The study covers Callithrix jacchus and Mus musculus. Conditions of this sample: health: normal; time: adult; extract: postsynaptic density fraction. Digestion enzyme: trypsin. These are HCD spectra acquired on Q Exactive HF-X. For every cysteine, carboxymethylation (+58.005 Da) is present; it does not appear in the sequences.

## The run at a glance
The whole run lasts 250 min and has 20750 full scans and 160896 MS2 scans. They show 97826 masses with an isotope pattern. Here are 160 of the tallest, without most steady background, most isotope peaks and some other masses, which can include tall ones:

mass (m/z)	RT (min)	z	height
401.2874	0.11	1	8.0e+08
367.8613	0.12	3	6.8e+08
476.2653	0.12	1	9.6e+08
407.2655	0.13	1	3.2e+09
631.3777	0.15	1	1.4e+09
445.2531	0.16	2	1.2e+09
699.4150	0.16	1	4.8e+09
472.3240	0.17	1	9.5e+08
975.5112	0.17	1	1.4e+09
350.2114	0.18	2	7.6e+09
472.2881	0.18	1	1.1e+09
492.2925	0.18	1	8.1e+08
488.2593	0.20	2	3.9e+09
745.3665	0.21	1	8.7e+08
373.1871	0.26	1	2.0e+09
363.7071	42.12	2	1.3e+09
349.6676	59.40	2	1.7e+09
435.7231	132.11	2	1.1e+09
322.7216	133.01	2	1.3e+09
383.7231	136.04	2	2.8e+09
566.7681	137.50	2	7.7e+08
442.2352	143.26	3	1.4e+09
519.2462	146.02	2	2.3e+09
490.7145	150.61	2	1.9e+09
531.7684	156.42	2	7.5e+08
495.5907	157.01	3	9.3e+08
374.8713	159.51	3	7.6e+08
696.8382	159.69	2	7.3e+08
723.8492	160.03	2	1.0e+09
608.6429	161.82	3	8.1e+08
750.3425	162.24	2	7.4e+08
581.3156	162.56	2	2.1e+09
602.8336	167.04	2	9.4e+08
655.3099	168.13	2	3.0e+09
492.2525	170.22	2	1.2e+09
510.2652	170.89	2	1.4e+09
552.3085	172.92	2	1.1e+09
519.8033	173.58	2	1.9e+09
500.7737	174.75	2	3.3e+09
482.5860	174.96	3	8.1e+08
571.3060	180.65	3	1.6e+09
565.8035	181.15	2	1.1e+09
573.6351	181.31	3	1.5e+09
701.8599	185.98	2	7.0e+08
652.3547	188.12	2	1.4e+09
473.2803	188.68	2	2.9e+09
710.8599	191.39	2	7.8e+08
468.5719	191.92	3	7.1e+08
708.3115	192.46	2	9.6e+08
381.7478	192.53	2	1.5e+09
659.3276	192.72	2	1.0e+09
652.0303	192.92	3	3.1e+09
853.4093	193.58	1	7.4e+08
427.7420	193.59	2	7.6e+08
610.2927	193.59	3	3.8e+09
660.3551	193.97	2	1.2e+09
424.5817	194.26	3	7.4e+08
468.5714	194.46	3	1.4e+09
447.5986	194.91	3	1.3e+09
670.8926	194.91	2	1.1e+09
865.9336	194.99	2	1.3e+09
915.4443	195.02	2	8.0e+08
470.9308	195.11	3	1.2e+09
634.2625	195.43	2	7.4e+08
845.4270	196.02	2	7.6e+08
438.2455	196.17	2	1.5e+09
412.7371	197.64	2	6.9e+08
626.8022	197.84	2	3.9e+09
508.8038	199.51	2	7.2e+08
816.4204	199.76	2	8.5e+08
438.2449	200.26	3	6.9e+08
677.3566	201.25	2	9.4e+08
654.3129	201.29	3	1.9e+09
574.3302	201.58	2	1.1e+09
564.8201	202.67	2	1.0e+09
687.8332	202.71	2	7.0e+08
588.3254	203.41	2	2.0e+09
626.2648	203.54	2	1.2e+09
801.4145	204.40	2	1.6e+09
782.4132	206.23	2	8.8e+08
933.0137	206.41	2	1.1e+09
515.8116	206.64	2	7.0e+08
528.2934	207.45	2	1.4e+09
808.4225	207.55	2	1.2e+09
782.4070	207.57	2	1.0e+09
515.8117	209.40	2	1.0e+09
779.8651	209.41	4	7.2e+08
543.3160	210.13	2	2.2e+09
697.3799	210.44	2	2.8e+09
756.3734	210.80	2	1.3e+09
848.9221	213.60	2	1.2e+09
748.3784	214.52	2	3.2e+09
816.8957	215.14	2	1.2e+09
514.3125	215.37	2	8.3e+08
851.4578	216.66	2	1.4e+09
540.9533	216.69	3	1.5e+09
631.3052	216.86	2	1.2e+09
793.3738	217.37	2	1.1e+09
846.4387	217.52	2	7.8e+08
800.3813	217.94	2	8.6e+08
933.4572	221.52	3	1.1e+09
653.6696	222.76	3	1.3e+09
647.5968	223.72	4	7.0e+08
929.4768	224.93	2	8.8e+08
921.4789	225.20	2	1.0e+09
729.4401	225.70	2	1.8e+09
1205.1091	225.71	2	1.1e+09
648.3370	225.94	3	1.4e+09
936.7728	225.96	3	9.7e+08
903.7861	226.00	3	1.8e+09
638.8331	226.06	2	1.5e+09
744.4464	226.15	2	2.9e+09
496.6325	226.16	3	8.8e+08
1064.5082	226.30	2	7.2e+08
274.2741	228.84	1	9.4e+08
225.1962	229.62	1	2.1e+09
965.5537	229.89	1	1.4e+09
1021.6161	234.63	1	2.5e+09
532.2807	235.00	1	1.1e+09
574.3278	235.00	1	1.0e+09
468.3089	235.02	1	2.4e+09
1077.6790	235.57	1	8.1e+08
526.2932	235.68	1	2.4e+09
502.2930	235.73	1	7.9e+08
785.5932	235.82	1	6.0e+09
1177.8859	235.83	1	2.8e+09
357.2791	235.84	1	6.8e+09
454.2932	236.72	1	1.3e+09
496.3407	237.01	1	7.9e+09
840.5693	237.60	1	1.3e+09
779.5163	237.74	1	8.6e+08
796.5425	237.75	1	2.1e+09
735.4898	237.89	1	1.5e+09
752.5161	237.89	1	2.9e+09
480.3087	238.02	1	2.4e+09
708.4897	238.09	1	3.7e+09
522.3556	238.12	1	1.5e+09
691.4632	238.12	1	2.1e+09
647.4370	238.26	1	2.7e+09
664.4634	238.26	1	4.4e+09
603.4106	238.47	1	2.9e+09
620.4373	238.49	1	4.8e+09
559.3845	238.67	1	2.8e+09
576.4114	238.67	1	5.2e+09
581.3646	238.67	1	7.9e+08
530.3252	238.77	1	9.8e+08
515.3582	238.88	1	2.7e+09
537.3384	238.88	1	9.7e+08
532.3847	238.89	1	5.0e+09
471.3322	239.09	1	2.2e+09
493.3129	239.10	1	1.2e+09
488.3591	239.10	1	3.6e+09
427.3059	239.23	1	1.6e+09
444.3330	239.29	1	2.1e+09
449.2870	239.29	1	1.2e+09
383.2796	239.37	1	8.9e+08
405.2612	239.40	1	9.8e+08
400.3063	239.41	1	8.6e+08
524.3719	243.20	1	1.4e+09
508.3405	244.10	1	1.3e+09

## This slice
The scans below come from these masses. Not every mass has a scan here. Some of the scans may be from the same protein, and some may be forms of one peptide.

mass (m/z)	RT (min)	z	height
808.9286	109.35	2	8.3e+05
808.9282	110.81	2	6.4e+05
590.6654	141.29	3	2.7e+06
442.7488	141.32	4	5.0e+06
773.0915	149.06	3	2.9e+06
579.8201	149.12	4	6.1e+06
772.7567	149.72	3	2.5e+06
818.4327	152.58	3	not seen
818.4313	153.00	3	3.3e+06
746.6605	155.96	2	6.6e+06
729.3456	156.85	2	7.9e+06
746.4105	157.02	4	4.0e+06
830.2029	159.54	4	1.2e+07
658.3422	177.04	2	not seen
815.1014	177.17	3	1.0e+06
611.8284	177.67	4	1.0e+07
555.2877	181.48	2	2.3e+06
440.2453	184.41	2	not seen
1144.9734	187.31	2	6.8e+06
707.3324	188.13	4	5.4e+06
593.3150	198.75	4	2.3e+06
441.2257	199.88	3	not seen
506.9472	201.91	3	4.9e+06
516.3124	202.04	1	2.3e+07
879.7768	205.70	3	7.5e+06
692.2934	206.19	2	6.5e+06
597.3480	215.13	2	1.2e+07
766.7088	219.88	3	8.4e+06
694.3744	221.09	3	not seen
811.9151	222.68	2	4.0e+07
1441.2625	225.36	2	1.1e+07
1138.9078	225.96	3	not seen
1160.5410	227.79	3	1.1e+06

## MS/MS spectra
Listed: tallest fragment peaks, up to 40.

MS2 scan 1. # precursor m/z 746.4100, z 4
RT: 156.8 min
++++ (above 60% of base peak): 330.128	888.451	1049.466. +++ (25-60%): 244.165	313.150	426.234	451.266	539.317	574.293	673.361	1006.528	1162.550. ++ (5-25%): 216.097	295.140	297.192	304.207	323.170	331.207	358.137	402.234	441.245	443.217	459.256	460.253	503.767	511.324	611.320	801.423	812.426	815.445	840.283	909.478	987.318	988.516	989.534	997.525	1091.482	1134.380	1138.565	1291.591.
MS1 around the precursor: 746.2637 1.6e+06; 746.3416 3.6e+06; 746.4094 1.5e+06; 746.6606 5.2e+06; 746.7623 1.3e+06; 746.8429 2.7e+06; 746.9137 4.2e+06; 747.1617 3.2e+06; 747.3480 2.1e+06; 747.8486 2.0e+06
Likeliest peptide: LPSQLPGPAKPPPQQPGSAKPPPQQPGSAK - tentative, 60%
Source protein: Protein piccolo (PCLO, F7GR19), if the peptide is right
Marked peaks: [(459.256, "y5"), (812.426, "y8"), (909.478, "y9"), (1006.528, "y10"), (503.767, "y10 2+"), (997.525, "y20 2+"), (815.445, "y25 3+"), (426.234, "b4"), (539.317, "b5"), (441.245, "y5-H2O"), (988.516, "y10-H2O"), (511.324, "a5"), (216.097, "int GSA"), (295.140, "int PSQ-H2O"), (297.192, "int PAK"), (313.150, "int PSQ"), (323.170, "int PPQ"), (451.266, "int PGPAK")]
Likely also present: AEELCSQVNEGVR, charge 2, m/z 746.34; its peaks: b3 330.128, y3 331.207, b4 443.217, y4 460.253, y5 574.293, y6 673.361, y7 801.423, y8 888.451, y9 1049.466, y10 1162.550, y11 1291.591

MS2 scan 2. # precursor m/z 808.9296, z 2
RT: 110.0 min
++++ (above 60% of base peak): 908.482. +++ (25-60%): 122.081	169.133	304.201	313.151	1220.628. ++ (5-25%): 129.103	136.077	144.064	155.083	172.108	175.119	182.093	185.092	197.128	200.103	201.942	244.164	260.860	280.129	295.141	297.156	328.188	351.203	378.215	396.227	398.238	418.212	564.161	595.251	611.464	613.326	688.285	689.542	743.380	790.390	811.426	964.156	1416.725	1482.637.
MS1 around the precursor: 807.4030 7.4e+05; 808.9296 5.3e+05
Likeliest peptide: QAPVPSQPPTSQGPPK as its M+1 isotope - firm, 99%
Source protein: Protein piccolo (PCLO, F7GR19)
Marked peaks: [(244.164, "y2"), (398.238, "y4"), (613.326, "y6"), (811.426, "y8"), (908.482, "y9"), (1220.628, "y12"), (1416.725, "y14"), (200.103, "b2"), (297.156, "b3"), (396.227, "b4"), (129.103, "y1-H2O"), (182.093, "b2-H2O"), (280.129, "b3-NH3"), (378.215, "b4-H2O"), (172.108, "a2"), (155.083, "int GP"), (169.133, "int PV-CO"), (185.092, "int PS"), (197.128, "int PV"), (295.141, "int PSQ-H2O"), (313.151, "int PSQ")]

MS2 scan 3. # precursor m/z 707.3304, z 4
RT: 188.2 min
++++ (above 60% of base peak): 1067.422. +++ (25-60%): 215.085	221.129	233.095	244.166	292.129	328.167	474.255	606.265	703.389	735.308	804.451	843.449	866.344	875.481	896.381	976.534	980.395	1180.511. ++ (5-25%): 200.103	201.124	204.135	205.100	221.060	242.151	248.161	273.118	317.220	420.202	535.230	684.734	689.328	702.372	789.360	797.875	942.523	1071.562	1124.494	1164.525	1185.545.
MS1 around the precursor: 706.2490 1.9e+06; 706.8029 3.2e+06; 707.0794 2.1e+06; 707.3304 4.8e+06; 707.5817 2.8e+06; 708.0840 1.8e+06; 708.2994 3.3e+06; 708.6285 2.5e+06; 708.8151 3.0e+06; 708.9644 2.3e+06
Likeliest peptide: TSTGNVWMTHEEM(+15.99)ESLTATTKPETK as its M+1 isotope - tentative, 45%; TSTGNVWM(+15.99)THEEMESLTATTKPETK as its M+1 isotope - tentative, 40%
The site of the modification is ambiguous.
Source protein: Liprin-alpha-3 (PPFIA3, F7D921)
Marked peaks (best match): [(248.161, "y2"), (474.255, "y4"), (703.389, "y6"), (804.451, "y7"), (875.481, "y8"), (976.534, "y9")]

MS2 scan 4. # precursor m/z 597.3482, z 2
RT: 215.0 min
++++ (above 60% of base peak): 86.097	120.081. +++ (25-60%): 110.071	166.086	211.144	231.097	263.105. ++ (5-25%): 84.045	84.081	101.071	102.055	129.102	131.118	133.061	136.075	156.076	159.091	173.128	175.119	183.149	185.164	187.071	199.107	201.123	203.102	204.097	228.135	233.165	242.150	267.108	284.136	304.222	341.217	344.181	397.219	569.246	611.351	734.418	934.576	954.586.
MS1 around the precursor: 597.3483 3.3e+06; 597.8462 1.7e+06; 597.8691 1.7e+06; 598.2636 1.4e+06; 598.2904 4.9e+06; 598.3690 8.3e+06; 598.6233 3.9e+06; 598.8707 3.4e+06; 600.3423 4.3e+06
Likeliest peptide: not identified

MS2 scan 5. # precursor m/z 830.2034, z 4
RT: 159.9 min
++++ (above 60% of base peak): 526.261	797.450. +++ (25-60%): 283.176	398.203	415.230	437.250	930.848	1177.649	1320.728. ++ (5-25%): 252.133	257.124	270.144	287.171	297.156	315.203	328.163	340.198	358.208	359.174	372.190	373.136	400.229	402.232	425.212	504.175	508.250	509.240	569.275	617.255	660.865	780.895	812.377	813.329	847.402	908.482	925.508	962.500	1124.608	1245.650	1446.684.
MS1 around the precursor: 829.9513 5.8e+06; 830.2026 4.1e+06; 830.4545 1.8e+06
Likeliest peptide: TPAQQPGPGKPPTQQVGTPKPVAQQPGLQSPAK as its M+2 isotope - good, 90%
Source protein: Protein piccolo (PCLO, F7GR19)
Marked peaks: [(315.203, "y3"), (402.232, "y4"), (797.450, "y8"), (925.508, "y9"), (1124.608, "y11"), (1320.728, "y13"), (660.865, "y13 2+"), (1177.649, "y23 2+"), (930.848, "y28 3+"), (270.144, "b3"), (398.203, "b4"), (526.261, "b5"), (962.500, "b10"), (908.482, "y9-NH3"), (252.133, "b3-H2O"), (508.250, "b5-H2O"), (509.240, "b5-NH3"), (257.124, "int QQ"), (283.176, "int PGK"), (297.156, "int PAQ"), (328.163, "int AQQ"), (340.198, "int GPGK"), (425.212, "int PAQQ"), (437.250, "int PGPGK")]

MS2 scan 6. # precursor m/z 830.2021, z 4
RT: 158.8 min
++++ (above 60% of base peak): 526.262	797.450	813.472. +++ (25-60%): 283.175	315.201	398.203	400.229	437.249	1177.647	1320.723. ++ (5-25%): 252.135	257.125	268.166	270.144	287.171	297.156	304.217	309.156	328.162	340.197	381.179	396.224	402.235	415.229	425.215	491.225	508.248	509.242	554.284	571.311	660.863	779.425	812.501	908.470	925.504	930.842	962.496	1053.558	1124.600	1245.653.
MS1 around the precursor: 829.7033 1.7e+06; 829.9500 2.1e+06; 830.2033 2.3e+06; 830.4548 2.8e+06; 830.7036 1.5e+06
Likeliest peptide: TPAQQPGPGKPPTQQVGTPKPVAQQPGLQSPAK as its M+2 isotope - good, 90%
Source protein: Protein piccolo (PCLO, F7GR19)
Marked peaks: [(315.201, "y3"), (402.235, "y4"), (797.450, "y8"), (925.504, "y9"), (1053.558, "y10"), (1124.600, "y11"), (1320.723, "y13"), (660.863, "y13 2+"), (1177.647, "y23 2+"), (930.842, "y28 3+"), (270.144, "b3"), (398.203, "b4"), (526.262, "b5"), (962.496, "b10"), (908.470, "y9-NH3"), (554.284, "y11-NH3 2+"), (252.135, "b3-H2O"), (381.179, "b4-NH3"), (508.248, "b5-H2O"), (509.242, "b5-NH3"), (257.125, "int QQ"), (268.166, "int PVA"), (283.175, "int PGK"), (297.156, "int PAQ"), (309.156, "int PGPG"), (328.162, "int AQQ"), (340.197, "int GPGK"), (396.224, "int PVAQ"), (425.215, "int PAQQ"), (437.249, "int PGPGK")]

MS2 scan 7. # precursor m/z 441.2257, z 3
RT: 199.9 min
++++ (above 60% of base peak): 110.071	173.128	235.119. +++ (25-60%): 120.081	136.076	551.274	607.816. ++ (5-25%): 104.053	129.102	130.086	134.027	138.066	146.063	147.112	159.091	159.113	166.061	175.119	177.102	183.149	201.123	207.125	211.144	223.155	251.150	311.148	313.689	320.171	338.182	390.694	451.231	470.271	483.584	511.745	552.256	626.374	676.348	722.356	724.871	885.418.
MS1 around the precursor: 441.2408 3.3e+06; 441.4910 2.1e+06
Likeliest peptide: VSLHYGIMCLK - firm, 99%
Source protein: Liprin-alpha-3 (PPFIA3, F7D921)
Marked peaks: [(147.112, "y1"), (552.256, "y4"), (722.356, "y6"), (885.418, "y7"), (511.745, "y8 2+"), (451.231, "b8 2+"), (129.102, "y1-H2O"), (130.086, "y1-NH3"), (159.113, "a2"), (320.171, "int SLH-H2O"), (338.182, "int SLH"), (104.053, "imm M"), (110.071, "imm H"), (136.076, "imm Y")]

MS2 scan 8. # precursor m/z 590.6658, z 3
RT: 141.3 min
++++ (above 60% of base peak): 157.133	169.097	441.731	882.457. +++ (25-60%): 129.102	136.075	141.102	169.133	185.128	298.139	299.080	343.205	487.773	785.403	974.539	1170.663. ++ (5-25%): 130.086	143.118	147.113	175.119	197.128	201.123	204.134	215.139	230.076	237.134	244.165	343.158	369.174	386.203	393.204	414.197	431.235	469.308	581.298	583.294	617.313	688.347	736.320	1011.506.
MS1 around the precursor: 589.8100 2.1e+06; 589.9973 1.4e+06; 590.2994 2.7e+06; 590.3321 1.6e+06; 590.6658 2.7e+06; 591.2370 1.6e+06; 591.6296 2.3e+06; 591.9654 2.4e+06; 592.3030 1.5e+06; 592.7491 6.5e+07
Likeliest peptide: ALGGDLAPVPSSPHPKPK as its M+2 isotope - good, 90%
Source protein: Protein piccolo (PCLO, F7GR19)
Marked peaks: [(147.113, "y1"), (244.165, "y2"), (469.308, "y4"), (974.539, "y9"), (487.773, "y9 2+"), (1170.663, "y11"), (185.128, "b2"), (414.197, "b5"), (129.102, "y1-H2O"), (130.086, "y1-NH3"), (157.133, "a2"), (386.203, "a5"), (230.076, "int GGD"), (343.158, "int LGGD"), (369.174, "int PSSP")]

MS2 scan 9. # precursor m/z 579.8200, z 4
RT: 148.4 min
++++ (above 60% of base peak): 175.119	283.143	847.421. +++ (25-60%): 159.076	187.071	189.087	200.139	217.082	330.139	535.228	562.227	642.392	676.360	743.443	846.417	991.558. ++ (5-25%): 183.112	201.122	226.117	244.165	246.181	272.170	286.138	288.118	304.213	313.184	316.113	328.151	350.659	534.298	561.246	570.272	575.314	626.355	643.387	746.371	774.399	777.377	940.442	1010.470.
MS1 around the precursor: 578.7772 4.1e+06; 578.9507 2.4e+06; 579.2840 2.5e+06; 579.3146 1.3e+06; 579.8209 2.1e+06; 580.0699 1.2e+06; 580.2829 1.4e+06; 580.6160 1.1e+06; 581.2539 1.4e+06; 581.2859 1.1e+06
Likeliest peptide: GESVKPSLQSPSKPPIQQPSPK - tentative, 60%
Source protein: Protein piccolo (PCLO, F7GR19), if the peptide is right
Marked peaks: [(244.165, "y2"), (991.558, "y9"), (187.071, "b2"), (313.184, "y3-H2O"), (159.076, "a2"), (575.314, "precursor-H2O 4+")]

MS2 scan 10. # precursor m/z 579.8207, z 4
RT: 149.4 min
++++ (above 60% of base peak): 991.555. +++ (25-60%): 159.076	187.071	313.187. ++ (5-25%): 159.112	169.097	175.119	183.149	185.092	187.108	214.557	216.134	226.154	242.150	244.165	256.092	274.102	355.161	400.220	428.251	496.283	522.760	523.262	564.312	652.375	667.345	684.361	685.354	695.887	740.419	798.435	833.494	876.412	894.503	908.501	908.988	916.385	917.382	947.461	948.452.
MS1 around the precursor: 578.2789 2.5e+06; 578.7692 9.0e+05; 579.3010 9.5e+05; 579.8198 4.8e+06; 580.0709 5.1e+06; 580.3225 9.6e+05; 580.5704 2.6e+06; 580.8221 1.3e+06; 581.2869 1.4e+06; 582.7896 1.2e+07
Likeliest peptide: GESVKPSLQSPSKPPIQQPSPK - firm, 99%
Source protein: Protein piccolo (PCLO, F7GR19)
Marked peaks: [(244.165, "y2"), (428.251, "y4"), (684.361, "y6"), (894.503, "y8"), (991.555, "y9"), (496.283, "y9 2+"), (652.375, "y12 2+"), (695.887, "y13 2+"), (908.501, "y17 2+"), (187.071, "b2"), (274.102, "b3"), (685.354, "b7"), (798.435, "b8"), (226.154, "y2-H2O"), (313.187, "y3-H2O"), (256.092, "b3-H2O"), (355.161, "b4-H2O"), (667.345, "b7-H2O"), (159.076, "a2"), (159.112, "int SV-CO"), (169.097, "int SV-H2O"), (185.092, "int PS"), (187.108, "int SV"), (216.134, "int SK"), (242.150, "int LQ"), (400.220, "int SPSK"), (564.312, "int PPIQQ")]

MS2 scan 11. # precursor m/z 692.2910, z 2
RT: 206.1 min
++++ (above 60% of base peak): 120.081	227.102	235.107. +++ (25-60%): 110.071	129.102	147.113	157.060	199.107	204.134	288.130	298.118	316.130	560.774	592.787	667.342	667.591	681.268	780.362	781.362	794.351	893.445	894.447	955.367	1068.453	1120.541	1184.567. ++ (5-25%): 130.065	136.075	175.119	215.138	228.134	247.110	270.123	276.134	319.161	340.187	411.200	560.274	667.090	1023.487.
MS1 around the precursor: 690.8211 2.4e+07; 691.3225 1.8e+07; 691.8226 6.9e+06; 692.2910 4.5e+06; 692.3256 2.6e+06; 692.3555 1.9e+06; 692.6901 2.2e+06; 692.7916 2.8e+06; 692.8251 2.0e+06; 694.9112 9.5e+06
Likeliest peptide: EWLCLNCQMK - firm, 99%
Source protein: Protein piccolo (PCLO, F7GR19)
Marked peaks: [(147.113, "y1"), (681.268, "y5"), (794.351, "y6"), (955.367, "y7"), (1068.453, "y8"), (316.130, "b2"), (129.102, "y1-H2O"), (298.118, "b2-H2O"), (411.200, "b3-H2O"), (288.130, "a2")]

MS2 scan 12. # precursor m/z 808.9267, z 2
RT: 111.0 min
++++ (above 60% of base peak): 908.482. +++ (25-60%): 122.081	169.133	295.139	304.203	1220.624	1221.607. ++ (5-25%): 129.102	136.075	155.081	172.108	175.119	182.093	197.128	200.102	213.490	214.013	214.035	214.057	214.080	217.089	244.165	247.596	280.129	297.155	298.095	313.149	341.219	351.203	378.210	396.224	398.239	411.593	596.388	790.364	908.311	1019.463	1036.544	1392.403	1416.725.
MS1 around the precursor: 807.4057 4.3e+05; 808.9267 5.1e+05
Likeliest peptide: QAPVPSQPPTSQGPPK as its M+1 isotope - firm, 99%
Source protein: Protein piccolo (PCLO, F7GR19)
Marked peaks: [(244.165, "y2"), (341.219, "y3"), (398.239, "y4"), (908.482, "y9"), (1036.544, "y10"), (1220.624, "y12"), (200.102, "b2"), (297.155, "b3"), (396.224, "b4"), (129.102, "y1-H2O"), (182.093, "b2-H2O"), (280.129, "b3-NH3"), (378.210, "b4-H2O"), (172.108, "a2"), (155.081, "int GP"), (169.133, "int PV-CO"), (197.128, "int PV"), (295.139, "int PSQ-H2O"), (313.149, "int PSQ")]

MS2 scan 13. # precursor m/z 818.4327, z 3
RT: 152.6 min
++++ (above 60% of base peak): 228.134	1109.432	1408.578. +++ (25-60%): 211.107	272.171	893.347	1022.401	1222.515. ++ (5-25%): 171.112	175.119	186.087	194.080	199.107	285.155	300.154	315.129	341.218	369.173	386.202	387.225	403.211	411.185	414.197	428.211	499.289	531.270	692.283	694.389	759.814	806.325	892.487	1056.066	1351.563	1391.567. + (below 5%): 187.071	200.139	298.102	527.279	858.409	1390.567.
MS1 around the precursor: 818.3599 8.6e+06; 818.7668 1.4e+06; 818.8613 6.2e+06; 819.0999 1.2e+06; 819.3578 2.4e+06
Likeliest peptide: GSPTPPSPRPTTGQTVPTPQQPPK - tentative, 60%
Source protein: Protein piccolo (PCLO, F7GR19), if the peptide is right
Marked peaks: [(341.218, "y3"), (171.112, "y3 2+"), (694.389, "y6"), (892.487, "y8"), (1056.066, "y20 2+")]
Likely also present: VQGELSESNCGAMPR, charge 2, m/z 818.36; its peaks: y1 175.119, b2 228.134, y2 272.171, b3 285.155, y3 403.211, b4 414.197, b5 527.279, y5 531.270, y6 692.283, y7 806.325, y9 1022.401, y10 1109.432, y11 1222.515, y12 1351.563, y13 1408.578

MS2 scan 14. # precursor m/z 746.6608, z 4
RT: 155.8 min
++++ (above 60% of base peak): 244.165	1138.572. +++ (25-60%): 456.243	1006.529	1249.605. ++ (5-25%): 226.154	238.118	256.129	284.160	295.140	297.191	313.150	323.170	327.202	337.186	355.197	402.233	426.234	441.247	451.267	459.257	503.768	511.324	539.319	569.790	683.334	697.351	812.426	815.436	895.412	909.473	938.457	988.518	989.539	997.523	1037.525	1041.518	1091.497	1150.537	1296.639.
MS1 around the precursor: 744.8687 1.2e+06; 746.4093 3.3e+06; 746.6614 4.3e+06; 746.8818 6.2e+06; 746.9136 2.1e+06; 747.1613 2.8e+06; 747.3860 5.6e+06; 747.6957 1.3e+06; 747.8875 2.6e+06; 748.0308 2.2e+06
Likeliest peptide: LPSQLPGPAKPPPQQPGSAKPPPQQPGSAK as its M+1 isotope - tentative, 60%
Source protein: Protein piccolo (PCLO, F7GR19), if the peptide is right
Marked peaks: [(459.257, "y5"), (812.426, "y8"), (909.473, "y9"), (1006.529, "y10"), (503.768, "y10 2+"), (997.523, "y20 2+"), (815.436, "y25 3+"), (426.234, "b4"), (539.319, "b5"), (441.247, "y5-H2O"), (988.518, "y10-H2O"), (511.324, "a5"), (295.140, "int PSQ-H2O"), (297.191, "int PAK"), (313.150, "int PSQ"), (323.170, "int PPQ"), (451.267, "int PGPAK")]

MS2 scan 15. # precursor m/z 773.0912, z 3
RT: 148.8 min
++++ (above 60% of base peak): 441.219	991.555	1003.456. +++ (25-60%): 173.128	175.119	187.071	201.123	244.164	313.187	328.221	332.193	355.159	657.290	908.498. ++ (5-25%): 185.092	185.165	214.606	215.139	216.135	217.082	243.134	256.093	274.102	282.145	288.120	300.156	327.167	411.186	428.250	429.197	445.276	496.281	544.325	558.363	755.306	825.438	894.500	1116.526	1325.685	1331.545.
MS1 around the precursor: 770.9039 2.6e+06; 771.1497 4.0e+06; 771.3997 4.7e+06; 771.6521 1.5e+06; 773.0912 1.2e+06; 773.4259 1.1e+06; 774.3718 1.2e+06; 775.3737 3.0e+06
Likeliest peptide: GESVKPSLQSPSKPPIQQPSPK as its M+1 isotope - good, 90%
Source protein: Protein piccolo (PCLO, F7GR19)
Marked peaks: [(244.164, "y2"), (428.250, "y4"), (894.500, "y8"), (991.555, "y9"), (496.281, "y9 2+"), (908.498, "y17 2+"), (187.071, "b2"), (274.102, "b3"), (313.187, "y3-H2O"), (256.093, "b3-H2O"), (355.159, "b4-H2O"), (282.145, "int PSP")]

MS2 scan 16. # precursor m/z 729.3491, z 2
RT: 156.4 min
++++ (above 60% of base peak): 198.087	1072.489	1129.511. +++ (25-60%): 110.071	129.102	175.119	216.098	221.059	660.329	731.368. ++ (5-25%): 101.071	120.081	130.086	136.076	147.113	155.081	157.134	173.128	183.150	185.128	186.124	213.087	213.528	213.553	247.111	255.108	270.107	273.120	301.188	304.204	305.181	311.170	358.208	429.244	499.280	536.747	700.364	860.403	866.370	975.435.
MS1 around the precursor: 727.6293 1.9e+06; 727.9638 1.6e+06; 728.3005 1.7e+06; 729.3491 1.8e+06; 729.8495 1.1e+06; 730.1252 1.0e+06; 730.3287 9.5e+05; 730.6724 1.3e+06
Likeliest peptide: GSALGPDEAGGELER - firm, 99%
Source protein: Liprin-alpha-3 (PPFIA3, F7D921)
Marked peaks: [(175.119, "y1"), (660.329, "y6"), (731.368, "y7"), (860.403, "y8"), (975.435, "y9"), (1072.489, "y10"), (536.747, "y10 2+"), (1129.511, "y11"), (216.098, "b3"), (198.087, "b3-H2O"), (311.170, "b4-H2O"), (155.081, "int GP"), (157.134, "int AL-CO"), (185.128, "int AL"), (213.087, "int PD"), (270.107, "int GPD")]

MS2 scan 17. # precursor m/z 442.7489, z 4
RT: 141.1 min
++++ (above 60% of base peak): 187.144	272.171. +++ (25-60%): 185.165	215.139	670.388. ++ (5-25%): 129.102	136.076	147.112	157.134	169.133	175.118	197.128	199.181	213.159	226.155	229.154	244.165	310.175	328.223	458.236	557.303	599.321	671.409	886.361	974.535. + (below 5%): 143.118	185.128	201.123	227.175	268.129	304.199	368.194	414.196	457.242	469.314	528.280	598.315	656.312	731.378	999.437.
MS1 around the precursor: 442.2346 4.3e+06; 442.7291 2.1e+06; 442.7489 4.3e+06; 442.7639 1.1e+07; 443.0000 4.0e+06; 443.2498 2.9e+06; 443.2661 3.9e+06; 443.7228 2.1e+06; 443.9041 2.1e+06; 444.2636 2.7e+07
Likeliest peptide: ALGGDLAPVPSSPHPKPK - good, 90%
Source protein: Protein piccolo (PCLO, F7GR19)
Marked peaks: [(147.112, "y1"), (244.165, "y2"), (469.314, "y4"), (974.535, "y9"), (185.128, "b2"), (414.196, "b5"), (598.315, "b7"), (129.102, "y1-H2O"), (226.155, "y2-H2O"), (157.134, "a2")]

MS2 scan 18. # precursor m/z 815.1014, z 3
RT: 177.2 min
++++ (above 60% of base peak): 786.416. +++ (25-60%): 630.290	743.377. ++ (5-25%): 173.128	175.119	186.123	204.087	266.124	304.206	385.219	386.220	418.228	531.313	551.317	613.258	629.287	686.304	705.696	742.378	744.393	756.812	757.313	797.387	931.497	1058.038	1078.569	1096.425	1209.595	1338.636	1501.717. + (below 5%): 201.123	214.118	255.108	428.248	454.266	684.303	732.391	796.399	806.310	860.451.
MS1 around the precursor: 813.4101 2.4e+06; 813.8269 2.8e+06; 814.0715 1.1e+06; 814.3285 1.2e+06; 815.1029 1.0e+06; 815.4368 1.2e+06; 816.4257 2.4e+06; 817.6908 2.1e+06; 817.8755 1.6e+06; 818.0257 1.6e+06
Likeliest peptide: TVKPPTDLVSSSSATTKPDIPSSK - tentative, 60%
Source protein: Protein piccolo (PCLO, F7GR19), if the peptide is right
Marked peaks: [(418.228, "y4"), (531.313, "y5"), (796.399, "y16 2+"), (1058.038, "y21 2+"), (705.696, "y21 3+"), (201.123, "b2"), (173.128, "a2")]

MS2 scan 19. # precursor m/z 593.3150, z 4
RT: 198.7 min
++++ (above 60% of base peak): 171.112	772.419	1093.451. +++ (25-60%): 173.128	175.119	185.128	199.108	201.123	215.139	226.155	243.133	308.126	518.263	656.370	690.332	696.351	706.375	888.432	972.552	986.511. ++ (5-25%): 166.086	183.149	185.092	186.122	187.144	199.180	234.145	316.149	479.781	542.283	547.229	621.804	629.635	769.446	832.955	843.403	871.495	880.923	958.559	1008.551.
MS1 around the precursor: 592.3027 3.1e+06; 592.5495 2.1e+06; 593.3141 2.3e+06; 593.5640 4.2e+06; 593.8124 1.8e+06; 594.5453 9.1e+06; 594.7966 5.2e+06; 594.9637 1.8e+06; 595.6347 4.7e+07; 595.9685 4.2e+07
Likeliest peptide: AVLPTKLELSPKPESTCPLCK - good, 90%
Source protein: Protein piccolo (PCLO, F7GR19)
Marked peaks: [(308.126, "y2"), (518.263, "y4"), (1093.451, "y9"), (547.229, "y9 2+"), (880.923, "y15 2+"), (696.351, "y18 3+"), (171.112, "b2")]

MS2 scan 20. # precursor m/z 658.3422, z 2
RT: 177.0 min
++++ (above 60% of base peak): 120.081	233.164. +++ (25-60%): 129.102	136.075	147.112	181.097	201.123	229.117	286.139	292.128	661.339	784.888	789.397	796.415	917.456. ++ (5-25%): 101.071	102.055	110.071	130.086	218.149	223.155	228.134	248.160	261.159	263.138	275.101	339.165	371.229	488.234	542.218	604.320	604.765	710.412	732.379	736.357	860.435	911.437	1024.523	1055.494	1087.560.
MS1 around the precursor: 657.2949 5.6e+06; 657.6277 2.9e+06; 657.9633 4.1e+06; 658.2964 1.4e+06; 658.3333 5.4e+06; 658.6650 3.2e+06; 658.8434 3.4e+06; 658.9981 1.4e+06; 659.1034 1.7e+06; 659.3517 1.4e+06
Likeliest peptide: VEGLGAGAGGAGRPF - firm, 99%
Source protein: SH3 and multiple ankyrin repeat domains protein 3 (SHANK3, B3Y6D6)
Marked peaks: [(263.138, "y2"), (604.320, "y6"), (661.339, "y7"), (732.379, "y8"), (789.397, "y9"), (860.435, "y10"), (917.456, "y11"), (1087.560, "y13"), (229.117, "b2"), (286.139, "b3"), (201.123, "a2"), (228.134, "int GLG"), (102.055, "imm E"), (120.081, "imm F")]

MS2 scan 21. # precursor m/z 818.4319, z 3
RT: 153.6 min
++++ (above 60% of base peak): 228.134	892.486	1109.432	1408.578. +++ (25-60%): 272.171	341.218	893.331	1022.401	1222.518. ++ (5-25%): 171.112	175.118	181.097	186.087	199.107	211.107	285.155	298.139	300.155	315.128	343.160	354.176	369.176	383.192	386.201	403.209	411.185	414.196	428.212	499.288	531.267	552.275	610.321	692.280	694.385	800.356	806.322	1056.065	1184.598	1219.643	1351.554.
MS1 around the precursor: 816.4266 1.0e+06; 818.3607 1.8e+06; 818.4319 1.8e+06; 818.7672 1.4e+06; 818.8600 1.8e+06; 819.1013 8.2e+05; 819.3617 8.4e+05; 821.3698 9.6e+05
Likeliest peptide: GSPTPPSPRPTTGQTVPTPQQPPK - tentative, 60%
Source protein: Protein piccolo (PCLO, F7GR19), if the peptide is right
Marked peaks: [(341.218, "y3"), (171.112, "y3 2+"), (694.385, "y6"), (892.486, "y8"), (1056.065, "y20 2+"), (343.160, "b4"), (300.155, "int PTT"), (354.176, "int PQQ"), (383.192, "int SPTP"), (386.201, "int GQTV"), (552.275, "int PTPQQ")]
Likely also present: VQGELSESNCGAMPR, charge 2, m/z 818.36; its peaks: y1 175.118, b2 228.134, y2 272.171, b3 285.155, y3 403.209, b4 414.196, y5 531.267, y6 692.280, y7 806.322, y9 1022.401, y10 1109.432, y11 1222.518, y12 1351.554, y13 1408.578

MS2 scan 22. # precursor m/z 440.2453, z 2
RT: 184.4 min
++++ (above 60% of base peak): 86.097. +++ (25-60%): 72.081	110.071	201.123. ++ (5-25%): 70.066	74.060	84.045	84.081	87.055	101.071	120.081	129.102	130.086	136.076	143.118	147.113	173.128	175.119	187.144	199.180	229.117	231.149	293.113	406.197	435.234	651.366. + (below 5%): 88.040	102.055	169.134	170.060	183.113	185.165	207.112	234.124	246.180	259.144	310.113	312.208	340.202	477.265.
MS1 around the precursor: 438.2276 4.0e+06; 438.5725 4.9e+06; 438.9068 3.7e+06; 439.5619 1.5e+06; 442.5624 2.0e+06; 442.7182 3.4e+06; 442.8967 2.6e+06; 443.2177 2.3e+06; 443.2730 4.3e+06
Likeliest peptide: none found

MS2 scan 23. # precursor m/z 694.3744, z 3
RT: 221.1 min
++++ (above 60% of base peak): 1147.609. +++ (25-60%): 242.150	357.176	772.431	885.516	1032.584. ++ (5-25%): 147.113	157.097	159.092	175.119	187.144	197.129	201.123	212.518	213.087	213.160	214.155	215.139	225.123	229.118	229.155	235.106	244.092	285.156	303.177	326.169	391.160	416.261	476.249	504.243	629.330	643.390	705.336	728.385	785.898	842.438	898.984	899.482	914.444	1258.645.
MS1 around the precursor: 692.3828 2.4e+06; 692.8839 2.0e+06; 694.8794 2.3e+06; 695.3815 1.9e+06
Likeliest peptide: GVQLLDSELVLPDCLRPR - good, 90%
Source protein: E3 ubiquitin-protein ligase NEURL1 (Neurl1, Q923S6, Mus musculus)
Marked peaks: [(175.119, "y1"), (914.444, "y7"), (728.385, "y12 2+"), (785.898, "y13 2+"), (898.984, "y15 2+"), (157.097, "b2"), (285.156, "b3"), (899.482, "y15 2+ iso1")]
Likely also present: LQDFIENLLQR, charge 2, m/z 694.88; its peaks: b2 242.150, y2 303.177, b3 357.176, y3 416.261, b4 504.243, y5 643.390, y6 772.431, y7 885.516, y8 1032.584, y9 1147.609

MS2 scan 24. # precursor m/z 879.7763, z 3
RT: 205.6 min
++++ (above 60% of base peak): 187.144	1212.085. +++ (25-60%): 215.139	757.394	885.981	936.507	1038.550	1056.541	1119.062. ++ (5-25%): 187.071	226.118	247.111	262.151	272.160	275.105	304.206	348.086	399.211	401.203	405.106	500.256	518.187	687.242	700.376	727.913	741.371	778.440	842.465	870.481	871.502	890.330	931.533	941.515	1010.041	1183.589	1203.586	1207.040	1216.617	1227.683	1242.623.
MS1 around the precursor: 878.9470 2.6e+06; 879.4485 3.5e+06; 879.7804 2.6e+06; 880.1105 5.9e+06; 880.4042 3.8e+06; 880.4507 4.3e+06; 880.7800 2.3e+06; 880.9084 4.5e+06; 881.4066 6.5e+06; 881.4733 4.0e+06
Likeliest peptide: TLGECGFTSQTARPQAPATVGLAFR - firm, 99%
Source protein: Elongin-B (Elob, P62869, Mus musculus)
Marked peaks: [(931.533, "y9"), (1227.683, "y12"), (727.913, "y14 2+"), (778.440, "y15 2+"), (842.465, "y16 2+"), (885.981, "y17 2+"), (936.507, "y18 2+"), (1010.041, "y19 2+"), (1038.550, "y20 2+"), (1119.062, "y21 2+"), (1183.589, "y22 2+"), (1212.085, "y23 2+"), (215.139, "b2"), (272.160, "b3"), (401.203, "b4"), (1203.586, "y23-NH3 2+"), (187.144, "a2"), (187.071, "int GE"), (226.118, "int PQ"), (348.086, "int GEC"), (405.106, "int GECG")]

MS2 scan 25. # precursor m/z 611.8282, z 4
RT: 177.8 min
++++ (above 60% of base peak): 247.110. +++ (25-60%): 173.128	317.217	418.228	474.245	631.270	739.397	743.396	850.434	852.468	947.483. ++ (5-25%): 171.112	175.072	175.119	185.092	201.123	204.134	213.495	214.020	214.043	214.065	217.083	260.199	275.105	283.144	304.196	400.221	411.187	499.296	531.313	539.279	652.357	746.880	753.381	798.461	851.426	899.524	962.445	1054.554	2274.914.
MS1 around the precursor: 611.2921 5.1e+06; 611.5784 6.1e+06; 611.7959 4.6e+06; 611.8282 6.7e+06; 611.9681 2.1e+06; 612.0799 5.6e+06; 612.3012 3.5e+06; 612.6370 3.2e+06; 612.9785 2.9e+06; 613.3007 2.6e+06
Likeliest peptide: TVKPPTDLVSSSSATTKPDIPSSK as its M+1 isotope - good, 90%
Source protein: Protein piccolo (PCLO, F7GR19)
Marked peaks: [(418.228, "y4"), (531.313, "y5"), (743.396, "y7"), (746.880, "y15 2+"), (201.123, "b2"), (739.397, "b7"), (852.468, "b8"), (400.221, "y4-H2O"), (173.128, "a2"), (411.187, "int PPTD")]

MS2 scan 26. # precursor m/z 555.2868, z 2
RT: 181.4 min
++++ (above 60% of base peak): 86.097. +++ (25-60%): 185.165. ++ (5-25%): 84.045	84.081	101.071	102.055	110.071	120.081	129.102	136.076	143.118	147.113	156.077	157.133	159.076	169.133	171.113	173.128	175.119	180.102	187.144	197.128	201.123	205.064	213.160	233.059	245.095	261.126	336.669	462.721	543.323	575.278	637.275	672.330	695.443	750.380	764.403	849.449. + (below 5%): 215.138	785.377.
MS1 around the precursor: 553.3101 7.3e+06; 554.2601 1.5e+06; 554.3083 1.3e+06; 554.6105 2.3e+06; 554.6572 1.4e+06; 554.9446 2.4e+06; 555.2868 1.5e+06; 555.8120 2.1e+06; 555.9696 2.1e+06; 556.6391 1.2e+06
Likeliest peptide: LM(+15.99)VTMLTER - good, 90%
Source protein: Liprin-alpha-3 (PPFIA3, F7D921)
Marked peaks: [(175.119, "y1"), (750.380, "y6"), (849.449, "y7"), (261.126, "b2"), (197.128, "b2-CH4SO"), (84.045, "imm E-H2O"), (86.097, "imm L/I"), (102.055, "imm E")]

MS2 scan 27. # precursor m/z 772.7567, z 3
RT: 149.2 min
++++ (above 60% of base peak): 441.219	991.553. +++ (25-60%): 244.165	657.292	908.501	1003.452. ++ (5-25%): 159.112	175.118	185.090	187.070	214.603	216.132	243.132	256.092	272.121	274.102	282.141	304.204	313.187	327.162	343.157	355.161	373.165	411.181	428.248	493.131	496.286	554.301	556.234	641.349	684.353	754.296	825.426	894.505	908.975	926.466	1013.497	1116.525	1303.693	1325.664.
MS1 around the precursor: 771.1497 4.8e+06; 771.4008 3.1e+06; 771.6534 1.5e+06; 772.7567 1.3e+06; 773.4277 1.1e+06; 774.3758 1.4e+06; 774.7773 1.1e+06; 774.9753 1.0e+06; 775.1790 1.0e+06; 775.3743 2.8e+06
Same neutral mass as scan 10, at another charge and at about the same time. The peaks in common include that scan's b2, b3, y2, y4, y8, y9 and y17 2+.
Likeliest peptide: GESVKPSLQSPSKPPIQQPSPK - good, 90%
Source protein: Protein piccolo (PCLO, F7GR19)
Marked peaks: [(244.165, "y2"), (428.248, "y4"), (894.505, "y8"), (991.553, "y9"), (908.501, "y17 2+"), (187.070, "b2"), (274.102, "b3"), (313.187, "y3-H2O"), (256.092, "b3-H2O"), (355.161, "b4-H2O"), (272.121, "int SPS"), (282.141, "int PSP")]

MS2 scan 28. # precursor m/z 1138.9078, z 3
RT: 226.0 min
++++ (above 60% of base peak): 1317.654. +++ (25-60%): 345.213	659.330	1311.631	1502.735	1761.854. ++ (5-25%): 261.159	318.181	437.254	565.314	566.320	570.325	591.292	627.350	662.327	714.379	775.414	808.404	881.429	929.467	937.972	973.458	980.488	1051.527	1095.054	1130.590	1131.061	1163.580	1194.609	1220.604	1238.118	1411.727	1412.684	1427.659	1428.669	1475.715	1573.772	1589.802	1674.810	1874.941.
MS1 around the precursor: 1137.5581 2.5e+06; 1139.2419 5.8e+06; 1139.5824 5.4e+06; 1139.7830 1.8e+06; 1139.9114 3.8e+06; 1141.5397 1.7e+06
Likeliest peptide: LFGFGASIFSQASNLISTAGQPGPHSQSGPGAPTK - firm, 99%
Source protein: Protein piccolo (PCLO, F7GR19)
Marked peaks: [(345.213, "y3"), (570.325, "y6"), (627.350, "y7"), (714.379, "y8"), (929.467, "y10"), (1163.580, "y12"), (1220.604, "y13"), (1317.654, "y14"), (659.330, "y14 2+"), (1502.735, "y16"), (1573.772, "y17"), (1674.810, "y18"), (1761.854, "y19"), (881.429, "y19 2+"), (1874.941, "y20"), (937.972, "y20 2+"), (1051.527, "y22 2+"), (1095.054, "y23 2+"), (1194.609, "y25 2+"), (1238.118, "y26 2+"), (261.159, "b2"), (318.181, "b3"), (662.327, "b7-H2O"), (775.414, "b8-H2O")]

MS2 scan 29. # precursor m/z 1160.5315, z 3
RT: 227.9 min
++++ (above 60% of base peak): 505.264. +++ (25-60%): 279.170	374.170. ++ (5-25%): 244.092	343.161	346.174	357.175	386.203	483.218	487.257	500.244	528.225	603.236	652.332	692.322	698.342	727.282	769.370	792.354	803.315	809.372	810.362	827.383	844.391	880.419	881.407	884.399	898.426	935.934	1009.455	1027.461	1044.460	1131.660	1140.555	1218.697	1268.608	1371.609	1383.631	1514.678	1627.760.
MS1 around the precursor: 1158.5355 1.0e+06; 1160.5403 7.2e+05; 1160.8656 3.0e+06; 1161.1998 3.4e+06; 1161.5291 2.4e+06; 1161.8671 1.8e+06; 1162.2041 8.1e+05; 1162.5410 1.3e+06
Likeliest peptide: SLGQNPTEAELQDMINEVDADGNGTIDFPEFL - good, 90%
Source protein: Calmodulin-1 (Calm1, P0DP26, Mus musculus)
Marked peaks: [(279.170, "y2"), (505.264, "y4"), (652.332, "y5"), (386.203, "b4"), (500.244, "b5"), (698.342, "b7"), (827.383, "b8"), (898.426, "b9"), (1027.461, "b10"), (1140.555, "b11"), (1268.608, "b12"), (1383.631, "b13"), (1514.678, "b14"), (1627.760, "b15"), (487.257, "y4-H2O"), (483.218, "b5-NH3"), (809.372, "b8-H2O"), (810.362, "b8-NH3"), (880.419, "b9-H2O"), (881.407, "b9-NH3"), (1009.455, "b10-H2O"), (244.092, "int QD"), (343.161, "int NEV"), (357.175, "int LQD"), (374.170, "int FPE"), (528.225, "int PTEAE")]

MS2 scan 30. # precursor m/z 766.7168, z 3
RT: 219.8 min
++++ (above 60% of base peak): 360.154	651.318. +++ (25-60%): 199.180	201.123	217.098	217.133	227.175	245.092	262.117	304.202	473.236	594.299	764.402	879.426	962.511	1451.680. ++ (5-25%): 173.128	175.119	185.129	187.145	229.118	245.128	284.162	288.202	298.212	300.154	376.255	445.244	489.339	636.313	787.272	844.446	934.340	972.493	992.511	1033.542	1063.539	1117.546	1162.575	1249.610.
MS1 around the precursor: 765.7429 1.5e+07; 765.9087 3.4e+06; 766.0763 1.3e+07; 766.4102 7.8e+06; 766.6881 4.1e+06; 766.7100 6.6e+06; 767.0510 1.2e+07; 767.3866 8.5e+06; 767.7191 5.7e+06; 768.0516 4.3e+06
Likeliest peptide: FNPFDLISDSEASQEEITKK - good, 90%
Source protein: Protein piccolo (PCLO, F7GR19)
Marked peaks: [(376.255, "y3"), (489.339, "y4"), (962.511, "y8"), (1033.542, "y9"), (1162.575, "y10"), (1249.610, "y11"), (1451.680, "y13"), (262.117, "b2"), (245.092, "b2-NH3"), (360.154, "int PFD"), (473.236, "int PFDL")]

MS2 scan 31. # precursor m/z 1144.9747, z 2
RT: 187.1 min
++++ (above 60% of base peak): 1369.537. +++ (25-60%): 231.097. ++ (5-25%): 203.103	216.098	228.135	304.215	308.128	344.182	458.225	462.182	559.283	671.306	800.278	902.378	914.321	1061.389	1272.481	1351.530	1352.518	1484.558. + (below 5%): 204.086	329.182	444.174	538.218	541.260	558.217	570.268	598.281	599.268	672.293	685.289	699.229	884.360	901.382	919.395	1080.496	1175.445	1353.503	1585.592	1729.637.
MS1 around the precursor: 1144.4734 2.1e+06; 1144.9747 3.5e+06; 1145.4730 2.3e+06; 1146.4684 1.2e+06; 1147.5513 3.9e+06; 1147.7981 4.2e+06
Likeliest peptide: TELNTGSTDPPNFNTCTECK as its M+1 isotope - firm, 99%
Source protein: Protein piccolo (PCLO, F7GR19)
Marked peaks: [(308.128, "y2"), (538.218, "y4"), (699.229, "y5"), (800.278, "y6"), (914.321, "y7"), (1061.389, "y8"), (1175.445, "y9"), (1272.481, "y10"), (1369.537, "y11"), (1484.558, "y12"), (1585.592, "y13"), (1729.637, "y15"), (231.097, "b2"), (344.182, "b3"), (458.225, "b4"), (559.283, "b5"), (919.395, "b9"), (1351.530, "y11-H2O"), (1352.518, "y11-NH3"), (541.260, "b5-H2O"), (598.281, "b6-H2O"), (599.268, "b6-NH3"), (901.382, "b9-H2O"), (902.378, "b9-NH3"), (203.103, "a2"), (216.098, "int NT"), (228.135, "int LN"), (329.182, "int LNT"), (570.268, "int PPNFN")]

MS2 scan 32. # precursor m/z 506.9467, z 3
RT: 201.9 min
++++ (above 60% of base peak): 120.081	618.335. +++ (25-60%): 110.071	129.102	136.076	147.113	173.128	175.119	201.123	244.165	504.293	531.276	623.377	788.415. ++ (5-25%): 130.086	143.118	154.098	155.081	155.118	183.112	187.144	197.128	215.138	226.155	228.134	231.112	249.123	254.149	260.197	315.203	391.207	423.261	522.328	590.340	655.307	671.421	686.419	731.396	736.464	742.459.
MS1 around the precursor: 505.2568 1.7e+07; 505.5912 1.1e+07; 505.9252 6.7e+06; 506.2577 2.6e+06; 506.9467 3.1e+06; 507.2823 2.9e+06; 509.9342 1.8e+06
Likeliest peptide: RFSLNLGSITDAPK - firm, 99%
Source protein: Protein piccolo (PCLO, F7GR19)
Marked peaks: [(147.113, "y1"), (244.165, "y2"), (315.203, "y3"), (531.276, "y5"), (731.396, "y7"), (788.415, "y8"), (391.207, "b3"), (504.293, "b4"), (618.335, "b5"), (129.102, "y1-H2O"), (130.086, "y1-NH3"), (226.155, "y2-H2O"), (590.340, "a5"), (173.128, "int SL-CO"), (183.112, "int SL-H2O"), (187.144, "int IT-CO"), (197.128, "int IT-H2O"), (201.123, "int SL"), (215.138, "int IT"), (228.134, "int LN"), (120.081, "imm F")]

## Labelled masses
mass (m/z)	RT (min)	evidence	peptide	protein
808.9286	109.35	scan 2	QAPVPSQPPTSQGPPK as its M+1 isotope	PCLO
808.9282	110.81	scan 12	QAPVPSQPPTSQGPPK as its M+1 isotope	PCLO
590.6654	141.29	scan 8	ALGGDLAPVPSSPHPKPK as its M+2 isotope	PCLO
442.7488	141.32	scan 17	ALGGDLAPVPSSPHPKPK	PCLO
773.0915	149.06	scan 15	GESVKPSLQSPSKPPIQQPSPK as its M+1 isotope	PCLO
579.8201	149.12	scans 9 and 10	GESVKPSLQSPSKPPIQQPSPK	PCLO
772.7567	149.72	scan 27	GESVKPSLQSPSKPPIQQPSPK	PCLO
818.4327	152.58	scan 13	GSPTPPSPRPTTGQTVPTPQQPPK (uncertain)	PCLO, if the peptide is right
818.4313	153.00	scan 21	GSPTPPSPRPTTGQTVPTPQQPPK (uncertain)	PCLO, if the peptide is right
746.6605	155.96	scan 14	LPSQLPGPAKPPPQQPGSAKPPPQQPGSAK as its M+1 isotope (uncertain)	PCLO, if the peptide is right
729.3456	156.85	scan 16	GSALGPDEAGGELER	PPFIA3
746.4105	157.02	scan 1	LPSQLPGPAKPPPQQPGSAKPPPQQPGSAK (uncertain)	PCLO, if the peptide is right
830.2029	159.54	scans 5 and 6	TPAQQPGPGKPPTQQVGTPKPVAQQPGLQSPAK as its M+2 isotope	PCLO
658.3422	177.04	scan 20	VEGLGAGAGGAGRPF	SHANK3
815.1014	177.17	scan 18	TVKPPTDLVSSSSATTKPDIPSSK (uncertain)	PCLO, if the peptide is right
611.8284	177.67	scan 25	TVKPPTDLVSSSSATTKPDIPSSK as its M+1 isotope	PCLO
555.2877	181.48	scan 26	LM(+15.99)VTMLTER	PPFIA3
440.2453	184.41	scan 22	unlabelled	-
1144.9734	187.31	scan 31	TELNTGSTDPPNFNTCTECK as its M+1 isotope	PCLO
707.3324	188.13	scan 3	TSTGNVWMTHEEM(+15.99)ESLTATTKPETK as its M+1 isotope (site uncertain)	PPFIA3
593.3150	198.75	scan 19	AVLPTKLELSPKPESTCPLCK	PCLO
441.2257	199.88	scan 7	VSLHYGIMCLK	PPFIA3
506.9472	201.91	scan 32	RFSLNLGSITDAPK	PCLO
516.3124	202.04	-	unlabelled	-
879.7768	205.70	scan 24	TLGECGFTSQTARPQAPATVGLAFR	Elob
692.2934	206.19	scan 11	EWLCLNCQMK	PCLO
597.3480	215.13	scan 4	unlabelled	-
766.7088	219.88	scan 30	FNPFDLISDSEASQEEITKK	PCLO
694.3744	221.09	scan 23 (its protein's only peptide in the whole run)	GVQLLDSELVLPDCLRPR	Neurl1 (rests on one peptide)
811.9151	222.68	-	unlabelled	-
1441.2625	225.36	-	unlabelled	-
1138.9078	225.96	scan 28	LFGFGASIFSQASNLISTAGQPGPHSQSGPGAPTK	PCLO
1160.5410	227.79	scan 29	SLGQNPTEAELQDMINEVDADGNGTIDFPEFL	Calm1

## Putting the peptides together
- Scans 2, 5, 6, 8, 10, 11, 12, 15, 17, 19, 25, 27, 28, 30, 31 and 32: 11 peptides of Protein piccolo (PCLO, F7GR19). These scans cover residues 173-192, 291-312, 400-432, 604-613, 615-632, 729-752, 874-887, 901-951 and 1013-1053 of its 5187 residues. Scans 1, 9, 13, 14, 18 and 21 may belong here too.
- Scans 3, 7, 16 and 26: 4 peptides of Liprin-alpha-3 (PPFIA3, F7D921). These scans cover residues 16-39, 915-939 and 1005-1015 of its 1194 residues.